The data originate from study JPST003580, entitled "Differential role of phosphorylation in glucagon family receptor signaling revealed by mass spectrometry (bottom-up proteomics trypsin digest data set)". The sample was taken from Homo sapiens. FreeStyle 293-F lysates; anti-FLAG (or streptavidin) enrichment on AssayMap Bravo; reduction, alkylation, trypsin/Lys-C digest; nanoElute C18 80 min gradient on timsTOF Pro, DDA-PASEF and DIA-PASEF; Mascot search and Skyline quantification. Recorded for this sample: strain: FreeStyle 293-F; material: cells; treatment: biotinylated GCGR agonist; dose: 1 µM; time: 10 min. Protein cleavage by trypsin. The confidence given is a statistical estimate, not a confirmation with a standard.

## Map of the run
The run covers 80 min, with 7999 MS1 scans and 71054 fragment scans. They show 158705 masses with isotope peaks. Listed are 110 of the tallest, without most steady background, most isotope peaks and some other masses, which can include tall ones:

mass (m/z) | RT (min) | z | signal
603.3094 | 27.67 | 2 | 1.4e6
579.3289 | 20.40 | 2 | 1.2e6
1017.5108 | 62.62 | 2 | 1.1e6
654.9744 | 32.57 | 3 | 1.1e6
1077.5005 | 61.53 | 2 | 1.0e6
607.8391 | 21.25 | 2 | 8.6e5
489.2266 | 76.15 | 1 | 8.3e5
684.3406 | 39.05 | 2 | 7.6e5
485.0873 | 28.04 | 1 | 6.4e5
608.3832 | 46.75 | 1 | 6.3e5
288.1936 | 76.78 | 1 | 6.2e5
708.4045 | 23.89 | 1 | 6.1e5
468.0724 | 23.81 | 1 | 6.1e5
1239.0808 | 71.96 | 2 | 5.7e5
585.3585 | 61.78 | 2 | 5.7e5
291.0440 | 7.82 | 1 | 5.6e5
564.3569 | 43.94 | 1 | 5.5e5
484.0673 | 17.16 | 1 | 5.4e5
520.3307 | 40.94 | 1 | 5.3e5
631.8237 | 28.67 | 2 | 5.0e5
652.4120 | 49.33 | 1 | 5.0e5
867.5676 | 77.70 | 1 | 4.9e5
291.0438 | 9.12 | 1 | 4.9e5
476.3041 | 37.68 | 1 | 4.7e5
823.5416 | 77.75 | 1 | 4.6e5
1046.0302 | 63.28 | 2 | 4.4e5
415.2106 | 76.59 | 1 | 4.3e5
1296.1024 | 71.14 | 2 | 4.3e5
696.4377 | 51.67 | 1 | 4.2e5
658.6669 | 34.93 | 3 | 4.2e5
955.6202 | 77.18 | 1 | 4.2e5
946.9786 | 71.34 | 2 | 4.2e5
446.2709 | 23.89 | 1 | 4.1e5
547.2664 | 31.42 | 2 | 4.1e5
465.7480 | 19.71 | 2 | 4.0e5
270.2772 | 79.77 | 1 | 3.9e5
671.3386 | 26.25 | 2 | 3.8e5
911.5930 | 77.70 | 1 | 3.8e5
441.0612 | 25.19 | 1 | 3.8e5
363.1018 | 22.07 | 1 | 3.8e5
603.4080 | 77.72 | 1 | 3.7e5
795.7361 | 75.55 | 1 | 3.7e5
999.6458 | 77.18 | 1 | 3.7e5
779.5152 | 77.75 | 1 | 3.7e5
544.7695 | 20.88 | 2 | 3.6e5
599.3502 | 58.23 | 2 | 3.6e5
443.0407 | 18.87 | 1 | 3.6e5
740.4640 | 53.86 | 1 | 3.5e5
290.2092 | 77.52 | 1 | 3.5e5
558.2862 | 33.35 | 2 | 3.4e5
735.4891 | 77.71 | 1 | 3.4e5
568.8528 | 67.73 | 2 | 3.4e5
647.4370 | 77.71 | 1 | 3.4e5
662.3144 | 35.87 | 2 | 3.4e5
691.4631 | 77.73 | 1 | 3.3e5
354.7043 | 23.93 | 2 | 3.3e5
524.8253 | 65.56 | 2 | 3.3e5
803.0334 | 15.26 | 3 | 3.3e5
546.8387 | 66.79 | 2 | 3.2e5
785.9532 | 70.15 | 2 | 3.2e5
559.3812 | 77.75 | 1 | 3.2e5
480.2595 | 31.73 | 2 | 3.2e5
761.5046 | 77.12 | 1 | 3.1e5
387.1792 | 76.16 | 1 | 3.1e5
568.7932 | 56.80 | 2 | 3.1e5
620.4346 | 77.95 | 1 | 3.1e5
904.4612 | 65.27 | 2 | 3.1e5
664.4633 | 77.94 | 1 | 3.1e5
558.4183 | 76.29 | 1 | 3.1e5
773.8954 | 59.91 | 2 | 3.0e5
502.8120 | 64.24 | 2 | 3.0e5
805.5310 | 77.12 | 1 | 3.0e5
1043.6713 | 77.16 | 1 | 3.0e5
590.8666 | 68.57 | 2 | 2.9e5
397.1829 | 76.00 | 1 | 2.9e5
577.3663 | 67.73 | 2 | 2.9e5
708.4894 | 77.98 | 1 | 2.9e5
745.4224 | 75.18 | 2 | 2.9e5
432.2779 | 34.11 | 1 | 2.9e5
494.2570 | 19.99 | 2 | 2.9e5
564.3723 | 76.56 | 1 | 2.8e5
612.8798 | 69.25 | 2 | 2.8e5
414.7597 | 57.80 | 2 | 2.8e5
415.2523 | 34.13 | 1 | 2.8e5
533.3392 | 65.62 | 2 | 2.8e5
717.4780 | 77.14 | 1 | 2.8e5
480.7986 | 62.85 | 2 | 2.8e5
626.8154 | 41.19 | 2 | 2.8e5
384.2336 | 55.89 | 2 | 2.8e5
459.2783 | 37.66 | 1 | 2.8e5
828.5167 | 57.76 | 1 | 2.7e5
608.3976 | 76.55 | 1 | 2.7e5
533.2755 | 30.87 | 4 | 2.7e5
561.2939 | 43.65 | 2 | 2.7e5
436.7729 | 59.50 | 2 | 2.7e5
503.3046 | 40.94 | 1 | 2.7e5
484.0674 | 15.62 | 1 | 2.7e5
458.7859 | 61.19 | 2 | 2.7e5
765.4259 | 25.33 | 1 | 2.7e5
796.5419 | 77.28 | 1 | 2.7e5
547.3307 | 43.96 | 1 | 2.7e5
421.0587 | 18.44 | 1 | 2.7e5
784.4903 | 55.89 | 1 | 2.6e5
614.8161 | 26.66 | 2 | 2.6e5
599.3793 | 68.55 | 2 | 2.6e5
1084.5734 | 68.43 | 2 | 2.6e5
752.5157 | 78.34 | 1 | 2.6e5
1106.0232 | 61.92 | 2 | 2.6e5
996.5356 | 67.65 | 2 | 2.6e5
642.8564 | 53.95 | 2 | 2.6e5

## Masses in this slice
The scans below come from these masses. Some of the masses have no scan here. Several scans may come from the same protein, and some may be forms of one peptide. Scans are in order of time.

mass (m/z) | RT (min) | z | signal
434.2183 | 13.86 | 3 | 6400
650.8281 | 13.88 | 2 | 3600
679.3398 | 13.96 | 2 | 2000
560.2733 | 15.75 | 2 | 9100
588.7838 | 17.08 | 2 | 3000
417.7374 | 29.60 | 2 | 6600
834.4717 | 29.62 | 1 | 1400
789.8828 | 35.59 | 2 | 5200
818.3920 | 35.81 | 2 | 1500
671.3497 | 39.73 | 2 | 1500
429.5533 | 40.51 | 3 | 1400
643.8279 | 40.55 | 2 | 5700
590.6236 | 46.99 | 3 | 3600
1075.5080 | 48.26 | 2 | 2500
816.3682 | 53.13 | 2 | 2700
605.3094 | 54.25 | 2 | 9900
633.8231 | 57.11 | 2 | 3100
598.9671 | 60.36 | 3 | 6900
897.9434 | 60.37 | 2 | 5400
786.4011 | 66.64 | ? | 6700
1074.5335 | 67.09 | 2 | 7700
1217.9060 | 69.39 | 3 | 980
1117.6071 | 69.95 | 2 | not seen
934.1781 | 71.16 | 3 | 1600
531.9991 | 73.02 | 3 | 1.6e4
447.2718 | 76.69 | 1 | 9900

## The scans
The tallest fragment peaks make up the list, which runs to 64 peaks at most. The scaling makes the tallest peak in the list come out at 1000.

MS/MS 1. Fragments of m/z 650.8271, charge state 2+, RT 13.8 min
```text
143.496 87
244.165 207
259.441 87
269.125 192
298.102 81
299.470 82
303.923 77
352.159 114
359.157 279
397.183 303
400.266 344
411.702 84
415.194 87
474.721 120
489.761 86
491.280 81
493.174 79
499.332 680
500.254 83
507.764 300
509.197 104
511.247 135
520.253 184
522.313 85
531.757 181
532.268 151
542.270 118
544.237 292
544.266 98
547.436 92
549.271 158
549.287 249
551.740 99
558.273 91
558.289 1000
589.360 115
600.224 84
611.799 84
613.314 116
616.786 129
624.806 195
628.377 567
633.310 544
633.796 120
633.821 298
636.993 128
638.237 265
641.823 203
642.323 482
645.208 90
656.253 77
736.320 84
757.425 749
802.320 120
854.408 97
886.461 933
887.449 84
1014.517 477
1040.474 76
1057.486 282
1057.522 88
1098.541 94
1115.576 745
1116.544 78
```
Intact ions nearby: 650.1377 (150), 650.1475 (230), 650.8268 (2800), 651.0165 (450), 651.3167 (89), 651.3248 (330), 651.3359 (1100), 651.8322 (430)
Likeliest peptide: GQTQEEEVRPK
Confidence in the match: 99%
Source protein: Protein CASC3 (CASC3, O15234)
Annotation: 244.165 is y2, 269.125 is b3-18, 359.157 is TQE internal, 397.183 is b4-18, 400.266 is y3, 415.194 is b4, 499.332 is y4, 507.764 is y8^2+, 544.237 is b5, 549.287 is y9-18^2+, 558.289 is y9^2+, 613.314 is y10-18^2+, 628.377 is y5, 641.823 is prec-18^2+, 642.323 is prec-17^2+, 656.253 is b6-17, 757.425 is y6, 802.320 is b7, 886.461 is y7, 1014.517 is y8, 1040.474 is b9-17, 1057.486 is b9, 1098.541 is y9-17, 1115.576 is y9

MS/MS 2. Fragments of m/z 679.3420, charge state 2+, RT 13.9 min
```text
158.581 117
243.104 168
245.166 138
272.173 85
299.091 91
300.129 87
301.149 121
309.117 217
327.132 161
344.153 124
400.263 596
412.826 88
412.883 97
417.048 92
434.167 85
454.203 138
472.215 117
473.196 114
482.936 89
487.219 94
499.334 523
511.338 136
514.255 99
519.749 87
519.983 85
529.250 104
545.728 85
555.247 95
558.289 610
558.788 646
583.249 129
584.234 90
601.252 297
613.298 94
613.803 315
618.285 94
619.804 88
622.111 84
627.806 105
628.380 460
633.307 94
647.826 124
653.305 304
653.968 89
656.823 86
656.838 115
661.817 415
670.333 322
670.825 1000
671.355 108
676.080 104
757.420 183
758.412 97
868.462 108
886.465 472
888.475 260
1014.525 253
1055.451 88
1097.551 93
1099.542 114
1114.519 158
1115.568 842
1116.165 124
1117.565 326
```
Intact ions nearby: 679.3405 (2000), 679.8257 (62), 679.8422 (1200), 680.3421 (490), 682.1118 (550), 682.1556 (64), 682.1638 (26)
Against scan 1, this peptide measures about 57.03 Da heavier. Recurring here: that scan's y3, y4, y5, y6, y7, y8, y9 and y9^2+. Moved by the same mass: that scan's b4 to 472.215, b5 to 601.252, b9 to 1114.519.
Likeliest peptide: (+57.02)-GQTQEEEVRPK
Confidence in the match: 70%
Other contenders: another sequence or form, probability 30%
Source protein: Protein CASC3 (CASC3, O15234), if the peptide is right
Annotation: 243.104 is b2, 327.132 is b3-17, 344.153 is b3, 400.263 is y3, 454.203 is b4-18, 472.215 is b4, 499.334 is y4, 558.289 is y9^2+, 558.788 is y9^2+ isotope, 583.249 is b5-18, 584.234 is b5-17, 601.252 is b5, 613.803 is y10-17^2+, 628.380 is y5, 670.333 is prec-18^2+, 670.825 is prec-17^2+, 757.420 is y6, 868.462 is y7-18, 886.465 is y7, 1014.525 is y8, 1097.551 is y9-18, 1114.519 is b9, 1115.568 is y9

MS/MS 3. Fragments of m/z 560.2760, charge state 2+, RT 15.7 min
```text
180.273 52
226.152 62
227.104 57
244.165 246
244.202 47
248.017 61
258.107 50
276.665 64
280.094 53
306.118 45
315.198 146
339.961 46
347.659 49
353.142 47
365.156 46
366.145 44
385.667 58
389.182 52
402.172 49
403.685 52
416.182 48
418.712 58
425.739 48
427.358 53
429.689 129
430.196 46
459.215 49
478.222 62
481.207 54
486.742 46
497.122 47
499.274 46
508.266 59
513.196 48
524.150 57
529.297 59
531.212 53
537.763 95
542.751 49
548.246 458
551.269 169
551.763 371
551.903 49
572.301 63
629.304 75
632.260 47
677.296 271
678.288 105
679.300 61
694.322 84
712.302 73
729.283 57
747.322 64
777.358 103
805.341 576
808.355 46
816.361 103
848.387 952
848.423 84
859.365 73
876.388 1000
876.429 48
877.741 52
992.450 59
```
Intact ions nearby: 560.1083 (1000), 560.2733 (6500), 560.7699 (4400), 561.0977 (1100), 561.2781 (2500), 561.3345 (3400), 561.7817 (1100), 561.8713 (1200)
Likeliest peptide: FREDEQAPK
Confidence in the match: 99%
Source protein: Protein CASC3 (CASC3, O15234)
Annotation: 244.165 is y2, 258.107 is EQ internal, 315.198 is y3, 429.689 is b7-18^2+, 478.222 is b8-18^2+, 486.742 is y8^2+, 531.212 is b4-17, 548.246 is b4, 551.269 is prec-18^2+, 551.763 is prec-17^2+, 572.301 is y5, 677.296 is b5, 805.341 is b6, 816.361 is y7, 848.387 is a7, 859.365 is b7-17, 876.388 is b7

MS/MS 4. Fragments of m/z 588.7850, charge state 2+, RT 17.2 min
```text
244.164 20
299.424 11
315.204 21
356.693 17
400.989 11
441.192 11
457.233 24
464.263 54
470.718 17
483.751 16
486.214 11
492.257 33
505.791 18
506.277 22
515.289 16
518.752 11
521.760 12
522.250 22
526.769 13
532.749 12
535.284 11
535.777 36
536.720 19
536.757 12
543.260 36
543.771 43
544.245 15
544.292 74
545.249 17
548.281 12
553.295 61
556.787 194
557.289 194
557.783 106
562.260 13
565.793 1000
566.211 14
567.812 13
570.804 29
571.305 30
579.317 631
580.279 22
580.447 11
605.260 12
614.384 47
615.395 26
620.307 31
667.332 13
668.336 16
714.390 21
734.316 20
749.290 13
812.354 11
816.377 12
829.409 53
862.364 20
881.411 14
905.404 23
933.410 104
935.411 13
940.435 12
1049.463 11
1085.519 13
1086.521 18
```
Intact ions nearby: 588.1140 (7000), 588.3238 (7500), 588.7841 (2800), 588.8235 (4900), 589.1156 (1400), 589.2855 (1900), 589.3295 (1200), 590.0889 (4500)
Likeliest peptide: no confident match

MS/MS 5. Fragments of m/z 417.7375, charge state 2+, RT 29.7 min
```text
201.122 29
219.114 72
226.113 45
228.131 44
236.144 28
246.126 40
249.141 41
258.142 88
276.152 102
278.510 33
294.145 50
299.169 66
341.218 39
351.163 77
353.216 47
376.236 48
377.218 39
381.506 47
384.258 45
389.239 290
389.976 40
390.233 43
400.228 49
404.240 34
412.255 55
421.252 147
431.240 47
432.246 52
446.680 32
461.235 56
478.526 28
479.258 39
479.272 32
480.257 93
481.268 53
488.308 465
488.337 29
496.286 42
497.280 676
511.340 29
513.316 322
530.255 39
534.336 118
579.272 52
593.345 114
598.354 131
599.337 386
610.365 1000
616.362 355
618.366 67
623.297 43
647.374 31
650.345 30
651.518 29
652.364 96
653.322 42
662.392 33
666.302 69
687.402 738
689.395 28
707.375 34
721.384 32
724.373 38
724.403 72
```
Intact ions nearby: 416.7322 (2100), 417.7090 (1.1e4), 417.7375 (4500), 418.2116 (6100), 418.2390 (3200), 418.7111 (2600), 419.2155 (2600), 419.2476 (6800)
Likeliest peptide: FAQVLEK
Confidence in the match: 90%
Source protein: Long-chain fatty acid transport protein 4 (SLC27A4, Q6P1M0)
Annotation: 219.114 is b2, 236.144 is y4-17^2+, 258.142 is y2-18, 276.152 is y2, 299.169 is AQV internal, 341.218 is QVL internal, 389.239 is y3, 412.255 is AQVL internal, 488.308 is y4, 598.354 is y5-18, 599.337 is y5-17, 616.362 is y5, 687.402 is y6

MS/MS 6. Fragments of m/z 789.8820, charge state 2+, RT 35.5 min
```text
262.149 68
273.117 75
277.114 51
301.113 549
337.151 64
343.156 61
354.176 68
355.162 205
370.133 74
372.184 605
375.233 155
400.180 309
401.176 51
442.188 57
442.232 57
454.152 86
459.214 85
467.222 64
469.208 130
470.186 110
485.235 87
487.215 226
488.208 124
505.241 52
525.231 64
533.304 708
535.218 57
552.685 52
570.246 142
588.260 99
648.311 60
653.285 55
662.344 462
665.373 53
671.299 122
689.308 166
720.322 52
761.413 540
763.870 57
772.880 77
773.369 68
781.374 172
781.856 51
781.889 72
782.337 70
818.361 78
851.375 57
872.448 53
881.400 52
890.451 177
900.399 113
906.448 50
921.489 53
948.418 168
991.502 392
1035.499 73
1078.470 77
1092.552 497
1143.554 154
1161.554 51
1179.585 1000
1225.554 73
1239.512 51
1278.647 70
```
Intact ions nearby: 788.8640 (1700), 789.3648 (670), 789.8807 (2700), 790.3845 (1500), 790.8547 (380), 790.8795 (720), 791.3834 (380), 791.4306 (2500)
Likeliest peptide: GENVSTTEVEGTLSR
Confidence in the match: 99%
Source protein: Long-chain fatty acid transport protein 4 (SLC27A4, Q6P1M0)
Annotation: 262.149 is y2, 273.117 is a3, 301.113 is b3, 372.184 is a4, 375.233 is y3, 400.180 is b4, 469.208 is b5-18, 470.186 is b5-17, 487.215 is b5, 533.304 is y5, 570.246 is b6-18, 588.260 is b6, 662.344 is y6, 671.299 is b7-18, 689.308 is b7, 761.413 is y7, 781.374 is prec-17^2+, 818.361 is b8, 872.448 is y8-18, 890.451 is y8, 900.399 is b9-17, 991.502 is y9, 1092.552 is y10, 1161.554 is y11-18, 1179.585 is y11, 1278.647 is y12

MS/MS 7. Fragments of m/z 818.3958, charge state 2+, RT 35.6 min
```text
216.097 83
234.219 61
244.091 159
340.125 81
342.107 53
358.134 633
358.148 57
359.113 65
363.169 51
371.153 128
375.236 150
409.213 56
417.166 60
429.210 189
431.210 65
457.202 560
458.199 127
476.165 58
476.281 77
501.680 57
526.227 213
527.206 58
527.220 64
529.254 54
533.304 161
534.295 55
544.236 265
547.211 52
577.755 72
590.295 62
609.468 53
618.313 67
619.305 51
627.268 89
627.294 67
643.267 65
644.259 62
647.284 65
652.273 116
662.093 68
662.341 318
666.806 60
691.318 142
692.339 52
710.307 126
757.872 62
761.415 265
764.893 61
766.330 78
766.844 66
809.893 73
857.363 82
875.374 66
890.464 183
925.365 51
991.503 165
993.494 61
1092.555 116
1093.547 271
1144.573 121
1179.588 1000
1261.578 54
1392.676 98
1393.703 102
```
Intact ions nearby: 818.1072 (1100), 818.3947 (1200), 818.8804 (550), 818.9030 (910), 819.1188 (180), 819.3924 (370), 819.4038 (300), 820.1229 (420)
Compared with scan 6, this peptide measures about 57.03 Da heavier. Shared peaks include that scan's y3, y5, y6, y7, y8, y9, y10 and y11. Moved by the same mass: scan 6's b3 to 358.134, b4 to 457.202, b5 to 544.236, b8 to 875.374.
Likeliest peptide: (+57.02)-GENVSTTEVEGTLSR
Confidence in the match: 70%
Other contenders: another sequence or form, probability 30%
Source protein: Long-chain fatty acid transport protein 4 (SLC27A4, Q6P1M0), if the peptide is right
Annotation: 216.097 is a2, 244.091 is b2, 340.125 is b3-18, 358.134 is b3, 375.236 is y3, 429.210 is a4, 431.210 is TTEV internal, 457.202 is b4, 476.281 is y4, 526.227 is b5-18, 527.206 is b5-17, 533.304 is y5, 544.236 is b5, 590.295 is y11^2+, 627.268 is b6-18, 662.341 is y6, 761.415 is y7, 809.893 is prec-17^2+, 857.363 is b8-18, 875.374 is b8, 890.464 is y8, 991.503 is y9, 1092.555 is y10, 1179.588 is y11, 1261.578 is b12, 1392.676 is y13

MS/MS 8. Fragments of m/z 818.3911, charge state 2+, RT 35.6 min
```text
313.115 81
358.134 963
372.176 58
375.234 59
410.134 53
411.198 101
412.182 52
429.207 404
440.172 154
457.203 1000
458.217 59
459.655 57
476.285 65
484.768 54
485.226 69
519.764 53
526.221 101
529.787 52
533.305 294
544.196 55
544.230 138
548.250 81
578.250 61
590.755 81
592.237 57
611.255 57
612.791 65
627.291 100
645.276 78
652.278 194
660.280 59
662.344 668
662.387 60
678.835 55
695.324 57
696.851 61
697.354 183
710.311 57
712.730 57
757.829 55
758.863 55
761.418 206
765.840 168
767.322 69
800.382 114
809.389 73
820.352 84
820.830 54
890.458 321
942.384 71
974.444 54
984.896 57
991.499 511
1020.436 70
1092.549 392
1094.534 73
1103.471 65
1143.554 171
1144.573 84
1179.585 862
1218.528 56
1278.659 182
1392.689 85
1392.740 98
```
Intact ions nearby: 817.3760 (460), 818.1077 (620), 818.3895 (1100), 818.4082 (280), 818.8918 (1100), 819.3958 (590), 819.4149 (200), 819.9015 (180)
Compared with scan 6, this peptide measures about 57.02 Da heavier. The peaks in common include that scan's y5, y6, y7, y8, y9, y10, y11 and y12. Moved by the same mass: that scan's b3 to 358.134, b4 to 457.203, b5 to 544.230, b6 to 645.276.
Likeliest peptide: (+57.02)-GENVSTTEVEGTLSR
Confidence in the match: 70%
Other contenders: another sequence or form, probability 30%
Source protein: Long-chain fatty acid transport protein 4 (SLC27A4, Q6P1M0), if the peptide is right
Annotation: 358.134 is b3, 375.234 is y3, 429.207 is a4, 440.172 is b4-17, 457.203 is b4, 476.285 is y4, 526.221 is b5-18, 533.305 is y5, 544.230 is b5, 645.276 is b6, 662.344 is y6, 696.851 is y13^2+, 761.418 is y7, 809.389 is prec-18^2+, 890.458 is y8, 974.444 is b9, 991.499 is y9, 1092.549 is y10, 1103.471 is b10, 1179.585 is y11, 1278.659 is y12, 1392.689 is y13

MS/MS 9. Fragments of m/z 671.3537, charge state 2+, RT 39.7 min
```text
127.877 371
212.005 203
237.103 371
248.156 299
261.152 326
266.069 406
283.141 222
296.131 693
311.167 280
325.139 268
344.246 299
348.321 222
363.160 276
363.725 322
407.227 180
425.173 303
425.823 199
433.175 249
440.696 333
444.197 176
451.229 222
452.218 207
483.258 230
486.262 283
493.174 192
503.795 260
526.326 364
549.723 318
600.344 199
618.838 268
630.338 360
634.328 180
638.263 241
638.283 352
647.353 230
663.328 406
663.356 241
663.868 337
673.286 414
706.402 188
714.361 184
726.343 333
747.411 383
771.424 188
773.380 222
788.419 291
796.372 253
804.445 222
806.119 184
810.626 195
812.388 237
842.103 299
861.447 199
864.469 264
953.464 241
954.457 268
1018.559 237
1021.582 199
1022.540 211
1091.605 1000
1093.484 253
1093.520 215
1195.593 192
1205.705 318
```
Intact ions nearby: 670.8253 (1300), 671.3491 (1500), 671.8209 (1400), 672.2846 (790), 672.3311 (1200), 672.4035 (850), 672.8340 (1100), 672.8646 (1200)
Likeliest peptide: (+57.02)-HETLTSLNLEK
Confidence in the match: 15%
Other contenders: H(+57.02)ETLTSLNLEK, probability 10%; HE(+57.02)TLTSLNLEK, probability 10%; another sequence or form, probability 65%
Localization is not certain.
Source protein: Protein FAM162A (FAM162A, Q96A26), if the peptide is right
Annotation for the first candidate: 296.131 is a2, 425.173 is b3, 486.262 is y4-17, 726.343 is b6, 804.445 is y7, 953.464 is b8, 1018.559 is y9, 1195.593 is b10

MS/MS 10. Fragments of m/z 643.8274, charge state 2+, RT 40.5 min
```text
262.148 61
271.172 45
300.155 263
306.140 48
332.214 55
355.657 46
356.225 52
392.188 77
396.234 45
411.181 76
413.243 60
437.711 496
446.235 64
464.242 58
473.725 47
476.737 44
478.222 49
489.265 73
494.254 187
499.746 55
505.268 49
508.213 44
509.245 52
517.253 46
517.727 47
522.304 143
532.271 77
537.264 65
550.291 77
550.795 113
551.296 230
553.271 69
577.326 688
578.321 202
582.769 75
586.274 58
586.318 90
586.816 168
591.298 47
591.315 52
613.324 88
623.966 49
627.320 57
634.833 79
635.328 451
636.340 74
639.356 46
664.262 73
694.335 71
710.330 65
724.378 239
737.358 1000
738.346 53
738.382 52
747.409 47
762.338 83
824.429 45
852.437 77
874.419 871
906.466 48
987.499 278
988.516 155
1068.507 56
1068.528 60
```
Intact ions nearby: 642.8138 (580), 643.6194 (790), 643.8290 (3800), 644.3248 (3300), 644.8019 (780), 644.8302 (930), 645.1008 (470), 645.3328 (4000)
Likeliest peptide: DALLHC(+57.02)LTTSR
Confidence in the match: 99%
Source protein: Long-chain fatty acid transport protein 4 (SLC27A4, Q6P1M0)
Annotation: 262.148 is y2, 300.155 is b3, 411.181 is LHC(+57.02) internal, 413.243 is b4, 437.711 is y7^2+, 446.235 is y4-18, 464.242 is y4, 494.254 is y8^2+, 522.304 is a5, 550.291 is b5, 550.795 is y9^2+, 577.326 is y5, 586.318 is y10^2+, 634.833 is prec-18^2+, 635.328 is prec-17^2+, 710.330 is b6, 737.358 is y6, 874.419 is y7, 906.466 is b8-18, 987.499 is y8

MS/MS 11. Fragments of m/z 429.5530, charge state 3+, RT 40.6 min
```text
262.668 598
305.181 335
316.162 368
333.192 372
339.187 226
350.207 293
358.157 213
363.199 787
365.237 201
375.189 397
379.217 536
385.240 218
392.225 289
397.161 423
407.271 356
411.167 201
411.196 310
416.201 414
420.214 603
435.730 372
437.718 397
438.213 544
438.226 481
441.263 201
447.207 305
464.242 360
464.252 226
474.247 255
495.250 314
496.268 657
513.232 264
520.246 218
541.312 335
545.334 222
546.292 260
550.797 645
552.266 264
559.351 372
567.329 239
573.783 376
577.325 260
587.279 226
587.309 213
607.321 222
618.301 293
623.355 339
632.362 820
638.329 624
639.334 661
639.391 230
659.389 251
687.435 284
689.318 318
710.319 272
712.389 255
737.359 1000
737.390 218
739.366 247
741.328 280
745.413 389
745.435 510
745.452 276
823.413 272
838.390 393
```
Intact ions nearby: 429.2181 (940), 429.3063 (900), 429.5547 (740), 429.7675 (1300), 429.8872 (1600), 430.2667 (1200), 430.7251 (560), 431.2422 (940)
The same neutral mass as scan 10, at another charge and at about the same time. The peaks in common include scan 10's b6, y4, y5, y6, y7^2+ and y9^2+.
Likeliest peptide: DALLHC(+57.02)LTTSR
Confidence in the match: 99%
Source protein: Long-chain fatty acid transport protein 4 (SLC27A4, Q6P1M0)
Annotation: 363.199 is y3, 437.718 is y7^2+, 464.242 is y4, 550.797 is y9^2+, 577.325 is y5, 710.319 is b6, 737.359 is y6, 823.413 is b7

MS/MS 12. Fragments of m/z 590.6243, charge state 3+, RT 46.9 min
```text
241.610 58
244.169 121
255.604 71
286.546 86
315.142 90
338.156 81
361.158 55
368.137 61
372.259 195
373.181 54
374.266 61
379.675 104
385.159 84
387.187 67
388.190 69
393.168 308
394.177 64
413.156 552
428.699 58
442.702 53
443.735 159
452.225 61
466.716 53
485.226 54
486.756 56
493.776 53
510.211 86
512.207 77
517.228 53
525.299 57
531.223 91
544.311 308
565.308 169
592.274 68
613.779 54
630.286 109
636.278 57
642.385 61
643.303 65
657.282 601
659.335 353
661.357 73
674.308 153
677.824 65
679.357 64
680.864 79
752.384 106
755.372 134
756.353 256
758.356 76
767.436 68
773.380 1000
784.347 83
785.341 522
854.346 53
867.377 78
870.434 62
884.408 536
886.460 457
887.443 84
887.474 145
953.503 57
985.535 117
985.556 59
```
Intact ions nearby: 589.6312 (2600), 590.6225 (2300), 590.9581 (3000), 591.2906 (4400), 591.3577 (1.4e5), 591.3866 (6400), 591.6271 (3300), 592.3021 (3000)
Likeliest peptide: no confident match

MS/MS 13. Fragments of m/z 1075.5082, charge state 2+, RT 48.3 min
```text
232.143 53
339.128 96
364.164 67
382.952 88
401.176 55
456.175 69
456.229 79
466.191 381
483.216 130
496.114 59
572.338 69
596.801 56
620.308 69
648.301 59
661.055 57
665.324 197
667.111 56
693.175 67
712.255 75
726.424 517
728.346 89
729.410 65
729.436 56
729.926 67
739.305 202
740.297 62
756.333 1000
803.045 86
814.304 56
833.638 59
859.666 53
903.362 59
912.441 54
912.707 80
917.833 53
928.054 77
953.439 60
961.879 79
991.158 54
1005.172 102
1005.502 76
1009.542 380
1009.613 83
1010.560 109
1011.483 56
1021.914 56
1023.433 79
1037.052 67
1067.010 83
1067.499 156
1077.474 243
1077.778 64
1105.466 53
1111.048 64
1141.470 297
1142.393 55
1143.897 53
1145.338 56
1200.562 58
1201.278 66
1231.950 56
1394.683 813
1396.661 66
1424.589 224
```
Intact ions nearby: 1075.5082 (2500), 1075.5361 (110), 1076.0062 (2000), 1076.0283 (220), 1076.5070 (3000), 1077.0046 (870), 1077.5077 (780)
Likeliest peptide: (+57.02)-GPDGVC(+57.02)IPC(+57.02)QPGEPGQLVGR
Confidence in the match: 30%
Other contenders: another sequence or form, probability 70%
Source protein: Long-chain fatty acid transport protein 4 (SLC27A4, Q6P1M0), if the peptide is right
Annotation: 232.143 is y2, 483.216 is b5, 726.424 is y7, 756.333 is b7, 912.441 is y17^2+, 1009.542 is y10, 1141.470 is b10, 1394.683 is y13, 1424.589 is b13

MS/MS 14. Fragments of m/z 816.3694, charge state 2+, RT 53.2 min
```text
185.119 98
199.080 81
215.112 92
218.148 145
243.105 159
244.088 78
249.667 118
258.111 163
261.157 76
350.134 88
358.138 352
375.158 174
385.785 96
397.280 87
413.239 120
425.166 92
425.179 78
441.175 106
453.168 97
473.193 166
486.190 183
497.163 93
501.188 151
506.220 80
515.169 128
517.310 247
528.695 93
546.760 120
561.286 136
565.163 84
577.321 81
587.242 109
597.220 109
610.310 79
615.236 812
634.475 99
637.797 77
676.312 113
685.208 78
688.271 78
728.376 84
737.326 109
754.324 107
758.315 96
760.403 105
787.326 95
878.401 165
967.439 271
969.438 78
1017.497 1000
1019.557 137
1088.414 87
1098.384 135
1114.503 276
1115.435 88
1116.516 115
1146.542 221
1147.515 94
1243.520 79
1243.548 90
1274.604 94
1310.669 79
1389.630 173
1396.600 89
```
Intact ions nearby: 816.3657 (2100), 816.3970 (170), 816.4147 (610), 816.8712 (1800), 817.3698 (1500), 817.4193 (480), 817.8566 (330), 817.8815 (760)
Likeliest peptide: FLQEFYQDDELGK
Confidence in the match: 90%
Source protein: DNA replication licensing factor MCM7 (MCM7, P33993)
Annotation: 261.157 is b2, 561.286 is y5, 676.312 is y6, 967.439 is y8, 1114.503 is y9, 1243.548 is y10

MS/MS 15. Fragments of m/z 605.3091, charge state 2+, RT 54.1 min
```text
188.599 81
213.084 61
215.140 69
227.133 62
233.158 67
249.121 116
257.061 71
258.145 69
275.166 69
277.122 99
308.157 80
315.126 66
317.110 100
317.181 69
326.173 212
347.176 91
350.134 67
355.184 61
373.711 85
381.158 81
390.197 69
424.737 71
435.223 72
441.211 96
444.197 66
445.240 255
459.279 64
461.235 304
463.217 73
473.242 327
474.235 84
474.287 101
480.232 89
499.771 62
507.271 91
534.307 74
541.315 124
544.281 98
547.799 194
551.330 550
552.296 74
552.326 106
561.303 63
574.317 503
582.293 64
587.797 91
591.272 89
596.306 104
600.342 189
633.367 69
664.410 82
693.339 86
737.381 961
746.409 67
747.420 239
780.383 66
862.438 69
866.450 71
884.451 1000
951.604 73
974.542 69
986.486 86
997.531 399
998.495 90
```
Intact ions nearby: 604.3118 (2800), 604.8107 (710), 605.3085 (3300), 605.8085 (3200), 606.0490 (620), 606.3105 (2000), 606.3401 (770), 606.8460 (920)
Likeliest peptide: DPLFYLDAQK
Confidence in the match: 99%
Source protein: Long-chain fatty acid transport protein 4 (SLC27A4, Q6P1M0)
Annotation: 213.084 is b2, 258.145 is y2-17, 275.166 is y2, 308.157 is b3-18, 326.173 is b3, 445.240 is a4, 461.235 is y4, 463.217 is YLDA internal, 473.242 is b4, 547.799 is y9^2+, 574.317 is y5, 596.306 is prec-18^2+, 737.381 is y6, 866.450 is y7-18, 884.451 is y7, 997.531 is y8

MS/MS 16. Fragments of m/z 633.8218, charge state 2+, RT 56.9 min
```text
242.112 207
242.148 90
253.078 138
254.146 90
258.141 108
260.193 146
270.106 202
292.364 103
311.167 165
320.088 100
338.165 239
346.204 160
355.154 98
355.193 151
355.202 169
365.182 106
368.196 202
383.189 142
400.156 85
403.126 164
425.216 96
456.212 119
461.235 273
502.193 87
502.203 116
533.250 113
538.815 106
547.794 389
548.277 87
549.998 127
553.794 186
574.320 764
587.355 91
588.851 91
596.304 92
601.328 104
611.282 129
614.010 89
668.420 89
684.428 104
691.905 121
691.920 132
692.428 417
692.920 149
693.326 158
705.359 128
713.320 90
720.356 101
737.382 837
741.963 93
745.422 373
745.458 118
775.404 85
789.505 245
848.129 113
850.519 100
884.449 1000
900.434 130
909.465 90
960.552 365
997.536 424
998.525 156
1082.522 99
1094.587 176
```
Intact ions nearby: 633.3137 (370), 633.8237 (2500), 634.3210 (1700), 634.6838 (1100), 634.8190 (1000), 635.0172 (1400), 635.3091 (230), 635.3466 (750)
Against scan 15, the neutral mass is about 57.03 Da heavier. Shared peaks include scan 15's y4, y5, y6, y7, y8 and y9^2+. Moved by the same mass: scan 15's b2 to 270.106, b3 to 383.189.
Likeliest peptide: (+57.02)-DPLFYLDAQK
Confidence in the match: 75%
Other contenders: D(+57.02)PLFYLDAQK, probability 15%
Localization is not certain.
Source protein: Long-chain fatty acid transport protein 4 (SLC27A4, Q6P1M0)
Annotation for the first candidate: 242.112 is a2, 258.141 is y2-17, 270.106 is b2, 346.204 is y3, 355.202 is a3, 365.182 is b3-18, 383.189 is b3, 461.235 is y4, 547.794 is y9^2+, 574.320 is y5, 693.326 is b5, 720.356 is y6-17, 737.382 is y6, 884.449 is y7, 997.536 is y8, 1094.587 is y9

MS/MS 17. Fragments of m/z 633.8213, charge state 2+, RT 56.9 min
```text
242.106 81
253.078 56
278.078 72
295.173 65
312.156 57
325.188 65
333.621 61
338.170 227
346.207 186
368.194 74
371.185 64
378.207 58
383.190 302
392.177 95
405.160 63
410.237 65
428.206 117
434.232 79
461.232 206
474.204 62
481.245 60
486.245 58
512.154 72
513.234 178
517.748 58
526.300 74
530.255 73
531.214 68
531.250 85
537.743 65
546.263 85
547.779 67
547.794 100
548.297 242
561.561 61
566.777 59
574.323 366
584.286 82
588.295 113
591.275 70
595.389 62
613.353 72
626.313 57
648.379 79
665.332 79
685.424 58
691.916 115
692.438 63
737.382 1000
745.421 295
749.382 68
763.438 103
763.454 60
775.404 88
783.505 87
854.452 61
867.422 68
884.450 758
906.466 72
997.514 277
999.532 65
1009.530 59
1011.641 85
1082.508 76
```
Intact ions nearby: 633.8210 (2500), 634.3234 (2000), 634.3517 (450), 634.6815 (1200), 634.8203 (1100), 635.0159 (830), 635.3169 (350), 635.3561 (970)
Compared with scan 15, the neutral mass is about 57.02 Da heavier. The peaks in common include scan 15's y4, y5, y6, y7, y8 and y9^2+. Moved by the same mass: that scan's b3 to 383.190, b4 to 530.255.
Likeliest peptide: (+57.02)-DPLFYLDAQK
Confidence in the match: 85%
Other contenders: another sequence or form, probability 15%
Source protein: Long-chain fatty acid transport protein 4 (SLC27A4, Q6P1M0)
Annotation: 346.207 is y3, 383.190 is b3, 392.177 is YLD internal, 461.232 is y4, 530.255 is b4, 547.794 is y9^2+, 574.323 is y5, 737.382 is y6, 749.382 is PLFYLD internal, 867.422 is y7-17, 884.450 is y7, 997.514 is y8

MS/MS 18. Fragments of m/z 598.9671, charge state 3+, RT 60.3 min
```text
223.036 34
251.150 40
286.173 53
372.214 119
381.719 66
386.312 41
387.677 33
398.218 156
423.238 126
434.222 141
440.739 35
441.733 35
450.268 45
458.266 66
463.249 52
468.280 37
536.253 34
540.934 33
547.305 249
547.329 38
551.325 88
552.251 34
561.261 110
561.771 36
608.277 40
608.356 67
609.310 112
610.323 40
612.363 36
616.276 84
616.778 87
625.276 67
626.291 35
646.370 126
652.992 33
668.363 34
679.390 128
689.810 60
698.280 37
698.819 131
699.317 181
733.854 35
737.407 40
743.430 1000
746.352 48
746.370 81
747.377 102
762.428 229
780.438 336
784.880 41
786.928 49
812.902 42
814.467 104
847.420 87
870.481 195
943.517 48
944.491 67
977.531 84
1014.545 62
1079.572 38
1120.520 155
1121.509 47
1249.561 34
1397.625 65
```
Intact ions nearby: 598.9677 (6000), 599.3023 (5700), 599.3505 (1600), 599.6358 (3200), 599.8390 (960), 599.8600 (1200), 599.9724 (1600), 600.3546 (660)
Likeliest peptide: TALIFEGTDTHWTFR
Confidence in the match: 99%
Source protein: Long-chain fatty acid transport protein 4 (SLC27A4, Q6P1M0)
Annotation: 286.173 is b3, 423.238 is y3, 552.251 is y9-17^2+, 609.310 is y4, 616.276 is y10-18^2+, 616.778 is y10-17^2+, 625.276 is y10^2+, 689.810 is y11-18^2+, 698.819 is y11^2+, 699.317 is y11^2+ isotope, 746.352 is y12-18^2+, 746.370 is y5, 847.420 is y6, 1120.520 is y9, 1249.561 is y10

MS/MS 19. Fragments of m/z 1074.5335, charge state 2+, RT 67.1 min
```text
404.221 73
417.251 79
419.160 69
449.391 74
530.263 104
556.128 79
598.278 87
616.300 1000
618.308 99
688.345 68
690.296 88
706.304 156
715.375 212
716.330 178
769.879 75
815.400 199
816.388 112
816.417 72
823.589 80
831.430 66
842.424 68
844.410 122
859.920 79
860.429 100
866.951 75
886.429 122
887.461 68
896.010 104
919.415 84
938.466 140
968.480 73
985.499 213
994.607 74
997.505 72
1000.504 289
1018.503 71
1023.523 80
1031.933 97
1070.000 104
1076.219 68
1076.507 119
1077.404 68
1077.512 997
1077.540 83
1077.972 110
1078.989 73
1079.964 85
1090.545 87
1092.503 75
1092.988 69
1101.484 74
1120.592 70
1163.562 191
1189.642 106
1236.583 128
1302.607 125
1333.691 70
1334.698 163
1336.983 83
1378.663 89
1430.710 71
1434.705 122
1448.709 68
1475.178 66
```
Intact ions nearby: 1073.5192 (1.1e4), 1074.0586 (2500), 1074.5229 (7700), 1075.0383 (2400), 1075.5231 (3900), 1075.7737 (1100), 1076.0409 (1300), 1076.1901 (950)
Likeliest peptide: (+57.02)-LLDMADVAVYGVEVPGTEGR
Confidence in the match: 35%
Other contenders: another sequence or form, probability 65%
Source protein: Long-chain fatty acid transport protein 4 (SLC27A4, Q6P1M0), if the peptide is right
Annotation: 530.263 is b4, 616.300 is y6, 715.375 is y7, 716.330 is b6, 815.400 is b7, 844.410 is y8, 886.429 is b8, 985.499 is b9, 1000.504 is y10, 1163.562 is y11, 1333.691 is y13

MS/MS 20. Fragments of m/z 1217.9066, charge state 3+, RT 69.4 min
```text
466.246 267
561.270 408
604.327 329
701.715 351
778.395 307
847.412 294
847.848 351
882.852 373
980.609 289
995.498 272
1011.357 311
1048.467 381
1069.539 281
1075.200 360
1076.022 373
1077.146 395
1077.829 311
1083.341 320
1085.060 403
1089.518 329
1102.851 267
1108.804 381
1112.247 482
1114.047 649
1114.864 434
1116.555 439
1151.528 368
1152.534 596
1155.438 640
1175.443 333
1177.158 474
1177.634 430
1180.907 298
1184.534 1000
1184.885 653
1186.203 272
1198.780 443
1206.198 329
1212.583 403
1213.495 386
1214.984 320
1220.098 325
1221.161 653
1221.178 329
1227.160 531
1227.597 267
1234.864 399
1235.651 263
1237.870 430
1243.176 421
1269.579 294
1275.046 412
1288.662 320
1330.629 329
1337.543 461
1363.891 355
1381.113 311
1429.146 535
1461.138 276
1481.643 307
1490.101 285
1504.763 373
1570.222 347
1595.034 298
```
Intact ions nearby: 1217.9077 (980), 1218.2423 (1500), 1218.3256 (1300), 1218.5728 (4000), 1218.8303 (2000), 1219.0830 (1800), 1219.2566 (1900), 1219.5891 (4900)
Likeliest peptide: (+57.02)-GLIDHQTYLELSEQEC(+57.02)EWEEITISSSDGVVK
Confidence in the match: 30%
Other contenders: another sequence or form, probability 70%
Source protein: Plectin (PLEC, Q15149), if the peptide is right
Annotation: 604.327 is y6, 778.395 is y8, 1048.467 is y18^2+, 1227.597 is b10, 1381.113 is b22^2+, 1429.146 is b23-17^2+

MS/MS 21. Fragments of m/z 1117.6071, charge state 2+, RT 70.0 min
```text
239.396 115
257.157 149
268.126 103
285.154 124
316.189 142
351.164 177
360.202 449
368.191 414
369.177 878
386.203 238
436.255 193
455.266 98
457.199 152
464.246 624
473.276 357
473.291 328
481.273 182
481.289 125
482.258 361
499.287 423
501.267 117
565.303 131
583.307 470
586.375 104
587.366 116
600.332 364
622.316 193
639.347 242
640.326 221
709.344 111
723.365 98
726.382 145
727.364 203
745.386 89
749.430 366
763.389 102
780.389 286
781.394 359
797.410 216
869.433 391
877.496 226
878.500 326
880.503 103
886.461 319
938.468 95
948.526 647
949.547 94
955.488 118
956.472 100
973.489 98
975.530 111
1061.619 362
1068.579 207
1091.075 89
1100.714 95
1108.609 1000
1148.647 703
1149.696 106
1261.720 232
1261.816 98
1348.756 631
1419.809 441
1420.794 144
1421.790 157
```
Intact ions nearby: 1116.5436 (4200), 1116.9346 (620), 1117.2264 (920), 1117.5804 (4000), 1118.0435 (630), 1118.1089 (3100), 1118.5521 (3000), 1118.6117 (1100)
Likeliest peptide: (+57.02)-QVTITGSAASISLAQYLINAR
Confidence in the match: 65%
Other contenders: another sequence or form, probability 35%
Source protein: Poly(rC)-binding protein 1 (PCBP1, Q15365), if the peptide is right
Annotation: 257.157 is a2, 268.126 is b2-17, 285.154 is b2, 316.189 is TIT internal, 360.202 is y3, 368.191 is b3-18, 369.177 is b3-17, 386.203 is b3, 473.276 is y4, 481.273 is b4-18, 482.258 is b4-17, 499.287 is b4, 583.307 is b5-17, 586.375 is y5, 600.332 is b5, 639.347 is b6-18, 640.326 is b6-17, 726.382 is b7-18, 727.364 is b7-17, 749.430 is y6, 797.410 is b8-18, 869.433 is b9-17, 877.496 is y7, 886.461 is b9, 948.526 is y8, 955.488 is b10-18, 956.472 is b10-17, 973.489 is b10, 975.530 is y19^2+, 1061.619 is y9, 1068.579 is b11-18, 1108.609 is prec-18^2+, 1148.647 is y10, 1261.720 is y11, 1348.756 is y12, 1419.809 is y13

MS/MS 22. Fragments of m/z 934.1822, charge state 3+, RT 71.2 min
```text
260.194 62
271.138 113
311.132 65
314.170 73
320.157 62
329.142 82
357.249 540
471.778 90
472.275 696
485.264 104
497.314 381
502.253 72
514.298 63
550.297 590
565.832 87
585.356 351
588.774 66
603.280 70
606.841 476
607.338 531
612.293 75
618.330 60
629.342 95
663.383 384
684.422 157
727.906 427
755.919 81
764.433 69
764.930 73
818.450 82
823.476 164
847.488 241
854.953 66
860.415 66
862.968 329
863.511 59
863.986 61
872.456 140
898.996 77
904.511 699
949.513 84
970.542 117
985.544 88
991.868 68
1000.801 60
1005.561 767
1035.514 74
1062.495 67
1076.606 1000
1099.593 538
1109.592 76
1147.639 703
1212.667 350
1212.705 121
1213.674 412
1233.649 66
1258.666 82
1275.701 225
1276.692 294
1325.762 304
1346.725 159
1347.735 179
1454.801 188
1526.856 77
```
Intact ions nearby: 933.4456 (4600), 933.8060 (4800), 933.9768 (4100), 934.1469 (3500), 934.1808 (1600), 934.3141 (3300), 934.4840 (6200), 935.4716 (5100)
Likeliest peptide: (+57.02)-GIIRPGTAFELLEAQAATGYVIDPIK
Confidence in the match: 50%
Other contenders: another sequence or form, probability 50%
Source protein: Plectin (PLEC, Q15149), if the peptide is right
Annotation: 260.194 is y2, 271.138 is AQA internal, 311.132 is EAQ-18 internal, 314.170 is LEA internal, 320.157 is TAF internal, 329.142 is EAQ internal, 357.249 is y3, 472.275 is y4, 497.314 is b4, 550.297 is b10^2+, 585.356 is y5, 603.280 is PGTAFE internal, 606.841 is b11^2+, 607.338 is b11^2+ isotope, 629.342 is y12-18^2+, 663.383 is b12^2+, 684.422 is y6, 727.906 is b13^2+, 818.450 is b15-18^2+, 823.476 is b8, 847.488 is y7, 862.968 is b16^2+, 904.511 is y8, 970.542 is b9, 1005.561 is y9, 1076.606 is y10, 1099.593 is b10, 1147.639 is y11, 1212.667 is b11, 1213.674 is b11 isotope, 1258.666 is y12-17, 1275.701 is y12, 1325.762 is b12, 1346.725 is y13, 1347.735 is y13 isotope, 1454.801 is b13

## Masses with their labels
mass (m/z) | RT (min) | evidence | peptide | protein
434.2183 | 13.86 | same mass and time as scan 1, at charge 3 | GQTQEEEVRPK | CASC3
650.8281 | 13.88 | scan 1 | GQTQEEEVRPK | CASC3
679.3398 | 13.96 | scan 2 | (+57.02)-GQTQEEEVRPK (uncertain) | CASC3, if the peptide is right
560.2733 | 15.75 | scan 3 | FREDEQAPK | CASC3
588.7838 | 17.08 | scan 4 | unknown | -
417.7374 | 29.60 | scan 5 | FAQVLEK | SLC27A4
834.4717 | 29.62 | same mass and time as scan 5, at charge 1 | FAQVLEK | SLC27A4
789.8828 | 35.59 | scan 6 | GENVSTTEVEGTLSR | SLC27A4
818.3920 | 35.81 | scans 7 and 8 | (+57.02)-GENVSTTEVEGTLSR (uncertain) | SLC27A4, if the peptide is right
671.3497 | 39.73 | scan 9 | (+57.02)-HETLTSLNLEK (only a guess) | FAM162A, if the peptide is right
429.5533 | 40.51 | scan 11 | DALLHC(+57.02)LTTSR | SLC27A4
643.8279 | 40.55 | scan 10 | DALLHC(+57.02)LTTSR | SLC27A4
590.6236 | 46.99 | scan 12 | unknown | -
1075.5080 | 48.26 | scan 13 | (+57.02)-GPDGVC(+57.02)IPC(+57.02)QPGEPGQLVGR (only a guess) | SLC27A4, if the peptide is right
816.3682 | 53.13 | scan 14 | FLQEFYQDDELGK | MCM7
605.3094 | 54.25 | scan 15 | DPLFYLDAQK | SLC27A4
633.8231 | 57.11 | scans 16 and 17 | (+57.02)-DPLFYLDAQK | SLC27A4
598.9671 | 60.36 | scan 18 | TALIFEGTDTHWTFR | SLC27A4
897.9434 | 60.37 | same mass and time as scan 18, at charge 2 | TALIFEGTDTHWTFR | SLC27A4
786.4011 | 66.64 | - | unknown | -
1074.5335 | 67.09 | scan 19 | (+57.02)-LLDMADVAVYGVEVPGTEGR (only a guess) | SLC27A4, if the peptide is right
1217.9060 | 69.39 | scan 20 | (+57.02)-GLIDHQTYLELSEQEC(+57.02)EWEEITISSSDGVVK (only a guess) | PLEC, if the peptide is right
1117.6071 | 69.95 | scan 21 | (+57.02)-QVTITGSAASISLAQYLINAR (uncertain) | PCBP1, if the peptide is right
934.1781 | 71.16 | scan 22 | (+57.02)-GIIRPGTAFELLEAQAATGYVIDPIK (uncertain) | PLEC, if the peptide is right
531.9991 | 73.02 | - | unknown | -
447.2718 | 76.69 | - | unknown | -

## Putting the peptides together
- Scans 1 and 3: 2 peptides of Protein CASC3 (CASC3, O15234). These scans cover residues 195-205 and 223-231 of its 703 residues. Scan 2 may belong here too.
- Scans 5, 6, 10, 11, 15, 16, 17 and 18: 5 peptides of Long-chain fatty acid transport protein 4 (SLC27A4, Q6P1M0). These scans cover residues 91-105, 163-173, 513-527, 565-571 and 613-622 of its 643 residues. Scans 7, 8, 13 and 19 may belong here too.